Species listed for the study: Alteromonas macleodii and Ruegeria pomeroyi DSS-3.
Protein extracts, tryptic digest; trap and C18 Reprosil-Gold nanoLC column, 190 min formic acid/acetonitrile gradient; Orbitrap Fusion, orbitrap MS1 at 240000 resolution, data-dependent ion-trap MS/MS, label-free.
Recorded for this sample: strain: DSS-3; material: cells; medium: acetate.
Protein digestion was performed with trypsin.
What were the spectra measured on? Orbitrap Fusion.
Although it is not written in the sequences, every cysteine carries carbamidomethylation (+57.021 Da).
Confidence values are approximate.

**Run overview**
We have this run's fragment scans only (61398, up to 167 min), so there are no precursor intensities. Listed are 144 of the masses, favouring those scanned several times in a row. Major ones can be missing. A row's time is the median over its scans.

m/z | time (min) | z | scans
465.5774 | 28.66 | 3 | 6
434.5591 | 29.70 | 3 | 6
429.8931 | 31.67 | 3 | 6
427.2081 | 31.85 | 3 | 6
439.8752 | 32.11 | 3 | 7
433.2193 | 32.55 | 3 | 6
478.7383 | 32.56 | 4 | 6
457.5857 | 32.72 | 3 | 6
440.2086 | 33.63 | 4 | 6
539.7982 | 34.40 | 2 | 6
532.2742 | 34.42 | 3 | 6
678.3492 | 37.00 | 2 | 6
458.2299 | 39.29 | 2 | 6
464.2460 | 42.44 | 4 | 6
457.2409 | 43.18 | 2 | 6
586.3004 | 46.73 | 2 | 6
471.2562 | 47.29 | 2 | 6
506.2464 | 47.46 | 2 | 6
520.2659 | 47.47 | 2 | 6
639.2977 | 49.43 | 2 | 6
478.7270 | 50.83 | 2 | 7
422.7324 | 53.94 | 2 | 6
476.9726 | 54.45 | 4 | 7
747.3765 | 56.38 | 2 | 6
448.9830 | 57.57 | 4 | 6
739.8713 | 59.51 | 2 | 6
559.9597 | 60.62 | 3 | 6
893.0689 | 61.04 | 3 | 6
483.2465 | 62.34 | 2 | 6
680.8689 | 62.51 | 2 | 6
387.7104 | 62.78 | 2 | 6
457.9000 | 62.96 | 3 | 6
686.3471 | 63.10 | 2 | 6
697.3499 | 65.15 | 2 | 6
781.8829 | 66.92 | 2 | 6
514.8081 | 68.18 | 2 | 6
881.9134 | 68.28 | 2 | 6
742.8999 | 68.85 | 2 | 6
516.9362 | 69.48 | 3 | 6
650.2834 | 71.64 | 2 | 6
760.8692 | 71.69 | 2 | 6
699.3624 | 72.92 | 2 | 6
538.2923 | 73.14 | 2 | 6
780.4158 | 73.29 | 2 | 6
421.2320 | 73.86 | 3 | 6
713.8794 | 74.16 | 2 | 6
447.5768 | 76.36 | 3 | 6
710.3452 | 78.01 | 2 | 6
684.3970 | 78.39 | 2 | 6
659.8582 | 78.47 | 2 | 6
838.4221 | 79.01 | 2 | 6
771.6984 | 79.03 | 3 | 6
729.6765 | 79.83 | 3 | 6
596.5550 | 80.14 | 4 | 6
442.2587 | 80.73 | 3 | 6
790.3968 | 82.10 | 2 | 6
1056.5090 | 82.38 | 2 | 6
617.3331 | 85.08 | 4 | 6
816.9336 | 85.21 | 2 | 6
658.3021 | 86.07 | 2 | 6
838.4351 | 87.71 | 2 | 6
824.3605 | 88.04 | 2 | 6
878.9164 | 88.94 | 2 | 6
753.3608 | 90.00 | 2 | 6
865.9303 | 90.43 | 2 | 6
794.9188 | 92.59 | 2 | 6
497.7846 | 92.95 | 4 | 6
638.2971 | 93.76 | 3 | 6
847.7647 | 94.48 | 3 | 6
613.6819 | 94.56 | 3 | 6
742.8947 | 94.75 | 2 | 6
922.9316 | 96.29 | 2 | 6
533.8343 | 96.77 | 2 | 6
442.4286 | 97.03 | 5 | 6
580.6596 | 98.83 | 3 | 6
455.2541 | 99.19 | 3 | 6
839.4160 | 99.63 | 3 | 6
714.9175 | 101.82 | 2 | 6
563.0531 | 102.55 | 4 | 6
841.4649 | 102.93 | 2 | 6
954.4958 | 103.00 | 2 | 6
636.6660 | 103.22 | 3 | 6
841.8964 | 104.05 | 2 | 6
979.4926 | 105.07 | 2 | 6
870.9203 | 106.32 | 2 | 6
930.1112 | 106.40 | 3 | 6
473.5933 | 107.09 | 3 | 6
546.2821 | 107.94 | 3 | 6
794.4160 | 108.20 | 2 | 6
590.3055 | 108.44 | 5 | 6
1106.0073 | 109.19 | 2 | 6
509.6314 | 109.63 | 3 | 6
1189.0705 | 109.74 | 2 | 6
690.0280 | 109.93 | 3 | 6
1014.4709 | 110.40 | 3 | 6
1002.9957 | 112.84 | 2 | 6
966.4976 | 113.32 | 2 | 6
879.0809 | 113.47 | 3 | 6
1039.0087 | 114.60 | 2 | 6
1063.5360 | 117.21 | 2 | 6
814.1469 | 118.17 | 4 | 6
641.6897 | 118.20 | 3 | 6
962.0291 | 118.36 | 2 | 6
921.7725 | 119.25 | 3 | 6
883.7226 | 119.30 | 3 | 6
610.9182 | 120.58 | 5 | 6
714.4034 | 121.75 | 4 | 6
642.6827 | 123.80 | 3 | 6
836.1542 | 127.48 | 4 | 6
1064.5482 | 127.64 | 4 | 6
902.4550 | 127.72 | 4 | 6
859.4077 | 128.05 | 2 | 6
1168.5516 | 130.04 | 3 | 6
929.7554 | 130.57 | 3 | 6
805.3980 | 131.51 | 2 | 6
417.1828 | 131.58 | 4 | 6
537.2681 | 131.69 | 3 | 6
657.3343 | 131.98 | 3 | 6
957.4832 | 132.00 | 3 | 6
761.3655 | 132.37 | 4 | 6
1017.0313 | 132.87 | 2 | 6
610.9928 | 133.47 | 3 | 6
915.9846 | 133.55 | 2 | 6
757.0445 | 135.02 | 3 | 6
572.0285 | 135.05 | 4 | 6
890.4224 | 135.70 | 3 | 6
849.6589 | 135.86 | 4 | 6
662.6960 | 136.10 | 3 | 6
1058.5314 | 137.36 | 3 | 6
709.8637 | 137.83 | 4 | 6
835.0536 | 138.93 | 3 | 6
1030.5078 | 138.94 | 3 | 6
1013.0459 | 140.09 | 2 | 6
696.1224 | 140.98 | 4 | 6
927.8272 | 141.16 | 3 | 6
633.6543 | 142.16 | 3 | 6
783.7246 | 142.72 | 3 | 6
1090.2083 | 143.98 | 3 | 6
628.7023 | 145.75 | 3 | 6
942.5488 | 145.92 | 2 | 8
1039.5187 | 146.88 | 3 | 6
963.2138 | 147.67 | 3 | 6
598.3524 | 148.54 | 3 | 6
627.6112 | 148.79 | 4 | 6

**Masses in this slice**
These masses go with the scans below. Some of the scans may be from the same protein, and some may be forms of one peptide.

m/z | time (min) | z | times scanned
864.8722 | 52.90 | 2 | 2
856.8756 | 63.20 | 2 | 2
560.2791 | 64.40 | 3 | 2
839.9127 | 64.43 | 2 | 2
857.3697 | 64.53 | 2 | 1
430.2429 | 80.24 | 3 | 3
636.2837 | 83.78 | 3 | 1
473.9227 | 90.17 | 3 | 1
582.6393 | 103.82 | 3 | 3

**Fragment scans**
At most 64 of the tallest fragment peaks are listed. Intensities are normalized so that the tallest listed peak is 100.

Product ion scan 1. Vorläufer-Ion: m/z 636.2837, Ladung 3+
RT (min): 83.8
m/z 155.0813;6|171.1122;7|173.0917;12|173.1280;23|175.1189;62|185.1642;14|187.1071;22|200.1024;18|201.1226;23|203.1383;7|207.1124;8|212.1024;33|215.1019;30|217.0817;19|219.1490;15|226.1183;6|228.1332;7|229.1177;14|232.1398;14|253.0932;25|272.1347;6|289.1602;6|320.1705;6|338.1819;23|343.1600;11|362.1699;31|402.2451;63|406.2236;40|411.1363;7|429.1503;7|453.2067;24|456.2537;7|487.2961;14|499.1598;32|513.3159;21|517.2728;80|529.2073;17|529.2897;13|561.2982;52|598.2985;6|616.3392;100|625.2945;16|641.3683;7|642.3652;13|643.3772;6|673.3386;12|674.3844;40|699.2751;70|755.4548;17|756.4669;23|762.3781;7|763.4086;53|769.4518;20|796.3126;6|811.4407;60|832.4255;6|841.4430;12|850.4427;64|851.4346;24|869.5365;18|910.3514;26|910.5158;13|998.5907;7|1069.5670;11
Best match: SIHDMDPNM(ox)SFVDLNR (confidence 98%)
Labelled peaks: 173.1280 is a2 | 175.1189 is y1 | 201.1226 is b2 | 212.1024 is internal PN | 228.1332 is internal LN | 229.1177 is internal DL | 253.0932 is internal HD | 272.1347 is y2-NH3 | 289.1602 is y2 | 320.1705 is b3-H2O | 338.1819 is b3 | 343.1600 is internal DLN | 402.2451 is y3 | 453.2067 is b4 | 499.1598 is internal HDMD | 517.2728 is y4 | 529.2073 is b9++ | 616.3392 is y5 | 699.2751 is b6 | 763.4086 is y6 | 832.4255 is y7-H2O | 850.4427 is y7
Likely interfering peptide: DVFVHISAVER (2+), giving 215.1019 is b2 | 362.1699 is b3 | 561.2982 is y5 | 598.2985 is b5 | 674.3844 is y6 | 811.4407 is y7

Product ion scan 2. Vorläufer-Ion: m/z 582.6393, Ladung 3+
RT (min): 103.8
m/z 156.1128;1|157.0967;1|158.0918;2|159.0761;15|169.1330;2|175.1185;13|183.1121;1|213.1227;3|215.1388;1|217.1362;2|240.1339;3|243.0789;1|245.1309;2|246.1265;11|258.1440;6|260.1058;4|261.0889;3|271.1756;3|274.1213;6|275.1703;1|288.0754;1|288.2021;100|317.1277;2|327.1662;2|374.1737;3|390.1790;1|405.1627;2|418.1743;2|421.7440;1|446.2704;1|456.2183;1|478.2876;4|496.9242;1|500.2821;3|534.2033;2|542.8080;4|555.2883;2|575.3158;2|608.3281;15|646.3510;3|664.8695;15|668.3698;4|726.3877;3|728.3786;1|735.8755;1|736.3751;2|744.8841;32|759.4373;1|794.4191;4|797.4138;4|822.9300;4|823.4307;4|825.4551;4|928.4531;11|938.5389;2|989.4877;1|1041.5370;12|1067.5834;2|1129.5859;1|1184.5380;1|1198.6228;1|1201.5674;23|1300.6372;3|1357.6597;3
Best match: TGVCLMEIVSRPDIR (confidence 99%)
Labelled peaks: 157.0967 is internal GV | 158.0918 is y1-NH3 | 159.0761 is b2 | 175.1185 is y1 | 217.1362 is internal LM-CO | 240.1339 is b3-H2O | 243.0789 is internal ME-H2O | 245.1309 is internal LM | 246.1265 is internal CL-CO | 258.1440 is b3 | 260.1058 is internal VC | 261.0889 is internal ME | 271.1756 is y2-NH3 | 274.1213 is internal CL | 288.2021 is y2 | 317.1277 is internal GVC | 374.1737 is internal LME | 390.1790 is a4 | 405.1627 is internal CLM | 418.1743 is b4 | 421.7440 is y7++ | 456.2183 is internal SRPD | 478.2876 is y8++ | 496.9242 is y12+++ | 500.2821 is y4 | 534.2033 is internal CLME | 542.8080 is y9++ | 608.3281 is y10++ | 664.8695 is y11++ | 726.3877 is y6-NH3 | 735.8755 is y12-H2O++ | 736.3751 is y12-NH3++ | 744.8841 is y12++ | 794.4191 is y13++ | 822.9300 is y14++ | 823.4307 is y14++ iso1 | 825.4551 is y7-NH3 | 938.5389 is y8-NH3 | 1067.5834 is y9-NH3 | 1198.6228 is y10-NH3

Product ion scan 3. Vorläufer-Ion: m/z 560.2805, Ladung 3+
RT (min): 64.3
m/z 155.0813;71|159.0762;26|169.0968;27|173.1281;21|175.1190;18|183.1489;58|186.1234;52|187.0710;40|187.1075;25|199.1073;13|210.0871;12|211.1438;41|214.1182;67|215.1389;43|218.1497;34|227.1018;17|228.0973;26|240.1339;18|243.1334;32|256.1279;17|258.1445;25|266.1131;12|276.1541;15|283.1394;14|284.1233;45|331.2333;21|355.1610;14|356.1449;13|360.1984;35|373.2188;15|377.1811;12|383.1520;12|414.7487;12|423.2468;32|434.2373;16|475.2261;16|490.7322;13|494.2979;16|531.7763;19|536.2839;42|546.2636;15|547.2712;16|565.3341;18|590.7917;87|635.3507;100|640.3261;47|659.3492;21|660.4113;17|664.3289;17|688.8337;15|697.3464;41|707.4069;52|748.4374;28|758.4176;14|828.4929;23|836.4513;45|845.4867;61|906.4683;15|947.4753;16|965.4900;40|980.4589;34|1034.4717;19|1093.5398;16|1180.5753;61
Best match: ADVNVSICRPGAYEK (confidence 99%)
Labelled peaks: 159.0762 is a2 | 187.0710 is b2 | 258.1445 is a3 | 276.1541 is y2 | 383.1520 is b4-NH3 | 490.7322 is y8++ | 547.2712 is y9++ | 590.7917 is y10++ | 640.3261 is y11++ | 664.3289 is y6 | 688.8337 is y12-NH3++ | 697.3464 is y12++ | 980.4589 is y8 | 1093.5398 is y9 | 1180.5753 is y10
Likely interfering peptide: GPEEAAAYIAK (2+), giving 155.0813 is b2 | 218.1497 is y2 | 284.1233 is b3 | 331.2333 is y3 | 494.2979 is y4 | 565.3341 is y5 | 707.4069 is y7 | 836.4513 is y8 | 965.4900 is y9

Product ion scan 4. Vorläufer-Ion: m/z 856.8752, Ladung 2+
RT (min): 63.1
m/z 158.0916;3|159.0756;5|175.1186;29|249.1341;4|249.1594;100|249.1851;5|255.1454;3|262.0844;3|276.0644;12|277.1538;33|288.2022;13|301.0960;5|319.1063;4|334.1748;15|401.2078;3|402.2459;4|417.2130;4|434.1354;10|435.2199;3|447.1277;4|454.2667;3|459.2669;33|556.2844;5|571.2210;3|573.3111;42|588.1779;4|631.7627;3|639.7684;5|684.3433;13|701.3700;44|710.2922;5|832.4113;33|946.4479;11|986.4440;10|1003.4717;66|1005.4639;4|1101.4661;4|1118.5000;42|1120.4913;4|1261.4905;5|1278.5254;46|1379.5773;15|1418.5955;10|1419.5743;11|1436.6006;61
Best match: YLGTCDGNMQNGNLR (confidence 99%)
Labelled peaks: 158.0916 is y1-NH3 | 159.0756 is internal GT | 175.1186 is y1 | 249.1594 is a2 | 262.0844 is internal TC | 276.0644 is internal CD | 277.1538 is b2 | 288.2022 is y2 | 301.0960 is internal GTC-H2O | 319.1063 is internal GTC | 334.1748 is b3 | 402.2459 is y3 | 417.2130 is b4-H2O | 434.1354 is internal GTCD | 435.2199 is b4 | 447.1277 is internal CDGN | 459.2669 is y4 | 556.2844 is y5-NH3 | 573.3111 is y5 | 639.7684 is y11++ | 684.3433 is y6-NH3 | 701.3700 is y6 | 832.4113 is y7 | 946.4479 is y8 | 986.4440 is y9-NH3 | 1003.4717 is y9 | 1101.4661 is y10-NH3 | 1118.5000 is y10 | 1261.4905 is y11-NH3 | 1278.5254 is y11 | 1379.5773 is y12 | 1418.5955 is y13-H2O | 1419.5743 is y13-NH3 | 1436.6006 is y13

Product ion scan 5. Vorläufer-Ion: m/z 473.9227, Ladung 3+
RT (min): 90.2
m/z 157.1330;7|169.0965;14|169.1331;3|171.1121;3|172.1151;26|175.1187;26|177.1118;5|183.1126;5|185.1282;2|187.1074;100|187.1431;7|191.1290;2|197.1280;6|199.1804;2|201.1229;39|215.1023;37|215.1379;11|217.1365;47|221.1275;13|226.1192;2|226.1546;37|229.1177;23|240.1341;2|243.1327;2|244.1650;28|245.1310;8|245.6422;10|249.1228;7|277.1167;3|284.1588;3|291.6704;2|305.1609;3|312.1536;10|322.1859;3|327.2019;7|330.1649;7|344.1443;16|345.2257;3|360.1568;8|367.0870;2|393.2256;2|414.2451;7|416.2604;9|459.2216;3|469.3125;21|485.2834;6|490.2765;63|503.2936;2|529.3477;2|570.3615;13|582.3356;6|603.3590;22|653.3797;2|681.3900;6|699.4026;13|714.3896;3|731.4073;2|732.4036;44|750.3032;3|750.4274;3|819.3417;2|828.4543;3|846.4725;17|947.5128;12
Best match: MLDLTFETPKPK (confidence 99%)
Labelled peaks: 217.1365 is a2 | 226.1546 is y2-H2O | 244.1650 is y2 | 245.1310 is b2 | 312.1536 is internal DLT-H2O | 327.2019 is internal TPK | 330.1649 is internal DLT | 360.1568 is b3 | 469.3125 is y4 | 570.3615 is y5 | 681.3900 is y6-H2O | 699.4026 is y6 | 828.4543 is y7-H2O | 846.4725 is y7 | 947.5128 is y8
Likely interfering peptide: DVELPAFR (2+), giving 175.1187 is y1 | 215.1023 is b2 | 322.1859 is y2 | 344.1443 is b3 | 393.2256 is y3 | 490.2765 is y4 | 603.3590 is y5 | 732.4036 is y6

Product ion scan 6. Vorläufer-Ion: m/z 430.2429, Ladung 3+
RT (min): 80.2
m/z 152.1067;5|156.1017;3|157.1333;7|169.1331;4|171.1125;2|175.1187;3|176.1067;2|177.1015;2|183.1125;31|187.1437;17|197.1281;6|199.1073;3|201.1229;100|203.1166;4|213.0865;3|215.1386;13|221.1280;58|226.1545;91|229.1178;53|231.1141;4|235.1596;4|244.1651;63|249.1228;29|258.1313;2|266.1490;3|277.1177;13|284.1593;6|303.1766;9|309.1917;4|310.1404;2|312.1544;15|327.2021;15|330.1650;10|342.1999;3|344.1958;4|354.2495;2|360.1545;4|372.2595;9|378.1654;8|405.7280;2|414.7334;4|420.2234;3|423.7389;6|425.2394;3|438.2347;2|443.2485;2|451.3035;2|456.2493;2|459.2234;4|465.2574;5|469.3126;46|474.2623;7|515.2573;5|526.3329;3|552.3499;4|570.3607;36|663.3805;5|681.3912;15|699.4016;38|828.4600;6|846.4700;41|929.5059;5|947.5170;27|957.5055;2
Compared with scan 5, this peptide measures about 131.04 Da lighter. Shared peaks include that scan's y2, y4, y5, y6, y7 and y8. Shifted by that mass: scan 5's b3 to 229.1178 (b2 here).
Best match: LDLTFETPKPK (confidence 99%)
Labelled peaks: 171.1125 is internal TP-CO | 187.1437 is internal LT-CO | 197.1281 is internal LT-H2O | 199.1073 is internal TP | 201.1229 is a2 | 215.1386 is internal LT | 221.1280 is internal TF-CO | 226.1545 is y2-H2O | 229.1178 is b2 | 231.1141 is internal TF-H2O | 235.1596 is y4++ | 244.1651 is y2 | 249.1228 is internal TF | 277.1177 is internal FE | 309.1917 is internal TPK-H2O | 312.1544 is internal DLT-H2O | 327.2021 is internal TPK | 330.1650 is internal DLT | 342.1999 is b3 | 354.2495 is y3-H2O | 360.1545 is internal TFE-H2O | 372.2595 is y3 | 378.1654 is internal TFE | 414.7334 is y7-H2O++ | 423.7389 is y7++ | 425.2394 is b4-H2O | 443.2485 is b4 | 451.3035 is y4-H2O | 465.2574 is y8-H2O++ | 469.3126 is y4 | 474.2623 is y8++ | 552.3499 is y5-H2O | 570.3607 is y5 | 681.3912 is y6-H2O | 699.4016 is y6 | 828.4600 is y7-H2O | 846.4700 is y7 | 929.5059 is y8-H2O | 947.5170 is y8

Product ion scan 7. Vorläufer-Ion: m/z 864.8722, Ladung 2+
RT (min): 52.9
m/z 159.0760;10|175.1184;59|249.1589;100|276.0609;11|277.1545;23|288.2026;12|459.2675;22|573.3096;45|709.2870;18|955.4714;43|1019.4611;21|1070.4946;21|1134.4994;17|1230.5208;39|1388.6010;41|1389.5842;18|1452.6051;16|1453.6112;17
Compared with scan 4, the neutral mass is about 15.99 Da heavier. Shared peaks include that scan's b2, y1, y2, y4 and y5. Shifted by that mass: scan 4's y9 to 1019.4611, y10 to 1134.4994, y13 to 1452.6051.
Best match: YLGTCDGNM(ox)QNGNLR (confidence 99%)
Labelled peaks: 159.0760 is internal GT | 175.1184 is y1 | 249.1589 is a2 | 277.1545 is b2 | 288.2026 is y2 | 459.2675 is y4 | 573.3096 is y5 | 955.4714 is y9-CH4SO | 1019.4611 is y9 | 1070.4946 is y10-CH4SO | 1134.4994 is y10 | 1230.5208 is y11-CH4SO | 1388.6010 is y13-CH4SO | 1452.6051 is y13 | 1453.6112 is y13 iso1

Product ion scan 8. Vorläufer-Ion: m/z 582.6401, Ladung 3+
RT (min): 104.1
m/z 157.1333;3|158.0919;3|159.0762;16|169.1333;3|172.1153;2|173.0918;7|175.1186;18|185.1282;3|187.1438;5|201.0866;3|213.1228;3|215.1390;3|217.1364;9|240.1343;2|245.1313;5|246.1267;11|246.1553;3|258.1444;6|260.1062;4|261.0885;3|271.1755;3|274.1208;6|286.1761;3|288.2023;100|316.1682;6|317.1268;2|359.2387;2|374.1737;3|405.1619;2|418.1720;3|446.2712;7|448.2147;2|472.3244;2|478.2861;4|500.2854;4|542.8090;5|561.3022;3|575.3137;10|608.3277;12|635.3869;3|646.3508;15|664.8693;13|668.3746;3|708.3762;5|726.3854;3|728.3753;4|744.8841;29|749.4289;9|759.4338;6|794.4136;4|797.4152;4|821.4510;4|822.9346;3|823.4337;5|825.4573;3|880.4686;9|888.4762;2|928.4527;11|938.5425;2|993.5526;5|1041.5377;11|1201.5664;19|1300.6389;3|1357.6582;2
Same precursor as scan 2 and at about the same time. Shared peaks include that scan's y4, y8++, y9++, y10++, y11++, y12++, y13++ and y14++.
Best match: TGVCLMEIVSRPDIR (confidence 99%)
Labelled peaks: 158.0919 is y1-NH3 | 159.0762 is b2 | 175.1186 is y1 | 217.1364 is internal LM-CO | 240.1343 is b3-H2O | 245.1313 is internal LM | 246.1267 is internal CL-CO | 258.1444 is b3 | 260.1062 is internal VC | 261.0885 is internal ME | 271.1755 is y2-NH3 | 274.1208 is internal CL | 288.2023 is y2 | 317.1268 is internal GVC | 374.1737 is internal LME | 405.1619 is internal CLM | 418.1720 is b4 | 478.2861 is y8++ | 500.2854 is y4 | 542.8090 is y9++ | 608.3277 is y10++ | 664.8693 is y11++ | 726.3854 is y6-NH3 | 744.8841 is y12++ | 794.4136 is y13++ | 822.9346 is y14++ | 823.4337 is y14++ iso1 | 825.4573 is y7-NH3 | 938.5425 is y8-NH3

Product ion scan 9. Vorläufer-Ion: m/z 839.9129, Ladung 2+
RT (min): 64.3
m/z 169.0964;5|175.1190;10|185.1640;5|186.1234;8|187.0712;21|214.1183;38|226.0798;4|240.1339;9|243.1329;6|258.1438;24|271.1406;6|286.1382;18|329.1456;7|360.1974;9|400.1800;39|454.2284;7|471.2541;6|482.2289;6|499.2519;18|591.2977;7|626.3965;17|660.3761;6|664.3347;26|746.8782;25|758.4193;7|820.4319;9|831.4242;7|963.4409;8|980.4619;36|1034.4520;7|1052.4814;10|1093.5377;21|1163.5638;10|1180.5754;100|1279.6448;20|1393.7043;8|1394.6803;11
The same neutral mass as scan 3, at another charge and at about the same time. Shared peaks include scan 3's b2, y6, y8, y9 and y10.
Best match: ADVNVSICRPGAYEK (confidence 99%)
Labelled peaks: 186.1234 is internal VN-CO | 187.0712 is b2 | 214.1183 is internal VN | 258.1438 is a3 | 286.1382 is b3 | 329.1456 is internal DVN | 400.1800 is b4 | 471.2541 is a5 | 482.2289 is b5-NH3 | 499.2519 is b5 | 664.3347 is y6 | 746.8782 is y13++ | 820.4319 is y7 | 963.4409 is y8-NH3 | 980.4619 is y8 | 1093.5377 is y9 | 1163.5638 is y10-NH3 | 1180.5754 is y10 | 1279.6448 is y11 | 1393.7043 is y12

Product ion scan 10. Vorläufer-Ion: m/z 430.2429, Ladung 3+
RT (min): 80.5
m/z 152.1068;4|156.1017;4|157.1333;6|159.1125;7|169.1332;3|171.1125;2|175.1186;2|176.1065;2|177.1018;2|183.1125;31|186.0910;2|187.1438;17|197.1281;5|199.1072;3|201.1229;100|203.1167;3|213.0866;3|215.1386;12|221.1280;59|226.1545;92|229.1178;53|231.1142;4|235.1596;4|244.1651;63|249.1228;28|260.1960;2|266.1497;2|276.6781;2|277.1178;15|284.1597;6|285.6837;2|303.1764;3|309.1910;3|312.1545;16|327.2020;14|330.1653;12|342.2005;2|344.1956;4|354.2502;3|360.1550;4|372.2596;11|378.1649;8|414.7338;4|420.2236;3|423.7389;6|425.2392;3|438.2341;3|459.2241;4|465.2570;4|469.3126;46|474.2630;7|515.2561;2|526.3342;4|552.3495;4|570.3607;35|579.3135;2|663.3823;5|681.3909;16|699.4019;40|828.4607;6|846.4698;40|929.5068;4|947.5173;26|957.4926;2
The same precursor as scan 6 and at about the same time. The peaks in common include scan 6's y4, y4++, y5, y6, y7, y7++, y8 and y8++.
Best match: LDLTFETPKPK (confidence 99%)
Labelled peaks: 171.1125 is internal TP-CO | 187.1438 is internal LT-CO | 197.1281 is internal LT-H2O | 199.1072 is internal TP | 201.1229 is a2 | 215.1386 is internal LT | 221.1280 is internal TF-CO | 226.1545 is y2-H2O | 229.1178 is b2 | 231.1142 is internal TF-H2O | 235.1596 is y4++ | 244.1651 is y2 | 249.1228 is internal TF | 276.6781 is y5-H2O++ | 277.1178 is internal FE | 285.6837 is y5++ | 309.1910 is internal TPK-H2O | 312.1545 is internal DLT-H2O | 327.2020 is internal TPK | 330.1653 is internal DLT | 342.2005 is b3 | 354.2502 is y3-H2O | 360.1550 is internal TFE-H2O | 372.2596 is y3 | 378.1649 is internal TFE | 414.7338 is y7-H2O++ | 423.7389 is y7++ | 425.2392 is b4-H2O | 465.2570 is y8-H2O++ | 469.3126 is y4 | 474.2630 is y8++ | 552.3495 is y5-H2O | 570.3607 is y5 | 579.3135 is y10-H2O++ | 681.3909 is y6-H2O | 699.4019 is y6 | 828.4607 is y7-H2O | 846.4698 is y7 | 929.5068 is y8-H2O | 947.5173 is y8

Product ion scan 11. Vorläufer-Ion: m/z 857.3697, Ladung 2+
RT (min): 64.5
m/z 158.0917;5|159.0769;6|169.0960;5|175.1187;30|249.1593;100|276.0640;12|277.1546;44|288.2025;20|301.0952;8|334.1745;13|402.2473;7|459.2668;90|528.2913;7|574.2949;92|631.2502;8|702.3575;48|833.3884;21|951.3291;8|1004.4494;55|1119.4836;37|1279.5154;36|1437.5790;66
Compared with scan 4, this peptide measures about 0.99 Da heavier. The peaks in common include scan 4's b2, b3, y1, y2, y3 and y4. Shifted by that mass: that scan's y5 to 574.2949, y6 to 702.3575, y7 to 833.3884, y9 to 1004.4494, y10 to 1119.4836.
Best match: YLGTCDGNMQN(deam)GNLR (confidence 98%)
Labelled peaks: 158.0917 is y1-NH3 | 159.0769 is internal GT | 175.1187 is y1 | 249.1593 is a2 | 276.0640 is internal CD | 277.1546 is b2 | 288.2025 is y2 | 334.1745 is b3 | 402.2473 is y3 | 459.2668 is y4 | 574.2949 is y5 | 631.2502 is y11-H2O++ | 702.3575 is y6 | 833.3884 is y7 | 1004.4494 is y9 | 1119.4836 is y10 | 1279.5154 is y11 | 1437.5790 is y13

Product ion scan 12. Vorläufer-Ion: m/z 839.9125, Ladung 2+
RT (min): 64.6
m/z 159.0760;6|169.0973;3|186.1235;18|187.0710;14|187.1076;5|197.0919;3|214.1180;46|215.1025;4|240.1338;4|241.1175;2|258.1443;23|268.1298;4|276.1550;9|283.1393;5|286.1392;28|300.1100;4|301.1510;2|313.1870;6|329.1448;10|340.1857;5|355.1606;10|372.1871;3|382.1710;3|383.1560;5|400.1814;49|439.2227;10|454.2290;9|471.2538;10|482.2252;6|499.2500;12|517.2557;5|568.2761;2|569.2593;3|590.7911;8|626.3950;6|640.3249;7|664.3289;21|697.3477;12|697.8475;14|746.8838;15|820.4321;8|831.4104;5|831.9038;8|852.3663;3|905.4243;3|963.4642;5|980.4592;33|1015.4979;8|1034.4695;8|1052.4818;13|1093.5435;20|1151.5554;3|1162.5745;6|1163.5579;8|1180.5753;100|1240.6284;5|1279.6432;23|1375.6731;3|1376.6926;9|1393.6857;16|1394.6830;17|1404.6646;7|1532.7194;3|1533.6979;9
Same precursor as scan 9 and at about the same time. Shared peaks include that scan's y6, y7, y8, y9, y10, y11, y12 and y13++.
Best match: ADVNVSICRPGAYEK (confidence 99%)
Labelled peaks: 159.0760 is a2 | 169.0973 is internal VS-H2O | 186.1235 is internal VN-CO | 187.0710 is b2 | 187.1076 is internal VS | 214.1180 is internal VN | 215.1025 is internal DV | 258.1443 is a3 | 268.1298 is b3-H2O | 276.1550 is y2 | 283.1393 is internal NVS-H2O | 286.1392 is b3 | 301.1510 is internal NVS | 313.1870 is internal VNV | 329.1448 is internal DVN | 372.1871 is a4 | 382.1710 is b4-H2O | 383.1560 is b4-NH3 | 400.1814 is b4 | 439.2227 is y3 | 471.2538 is a5 | 482.2252 is b5-NH3 | 499.2500 is b5 | 517.2557 is internal SICR | 568.2761 is b6-H2O | 569.2593 is b6-NH3 | 590.7911 is y10++ | 640.3249 is y11++ | 664.3289 is y6 | 697.3477 is y12++ | 697.8475 is y12++ iso1 | 746.8838 is y13++ | 820.4321 is y7 | 980.4592 is y8 | 1015.4979 is b9 | 1093.5435 is y9 | 1151.5554 is b11-H2O | 1162.5745 is y10-H2O | 1163.5579 is y10-NH3 | 1180.5753 is y10 | 1279.6432 is y11 | 1375.6731 is y12-H2O | 1393.6857 is y12 | 1394.6830 is y12 iso1 | 1532.7194 is b14

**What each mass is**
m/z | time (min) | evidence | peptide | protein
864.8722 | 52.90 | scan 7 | YLGTCDGNM(ox)QNGNLR | gatB
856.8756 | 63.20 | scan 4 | YLGTCDGNMQNGNLR | gatB
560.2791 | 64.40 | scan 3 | ADVNVSICRPGAYEK | gatB
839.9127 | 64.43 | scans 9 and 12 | ADVNVSICRPGAYEK | gatB
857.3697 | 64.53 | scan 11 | YLGTCDGNMQN(deam)GNLR | gatB
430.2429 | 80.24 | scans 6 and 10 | LDLTFETPKPK | gatB
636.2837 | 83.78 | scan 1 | SIHDMDPNM(ox)SFVDLNR | gatB
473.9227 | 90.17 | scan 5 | MLDLTFETPKPK | gatB
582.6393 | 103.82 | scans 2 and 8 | TGVCLMEIVSRPDIR | gatB

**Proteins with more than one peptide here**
- Scans 1, 2, 3, 4, 5, 6, 7, 8, 9, 10, 11 and 12: 6 peptides of Aspartyl/glutamyl-tRNA(Asn/Gln) amidotransferase subunit B (gatB, Q5LPK1). These scans cover residues 1-12, 149-179 and 197-226 of its 503 residues.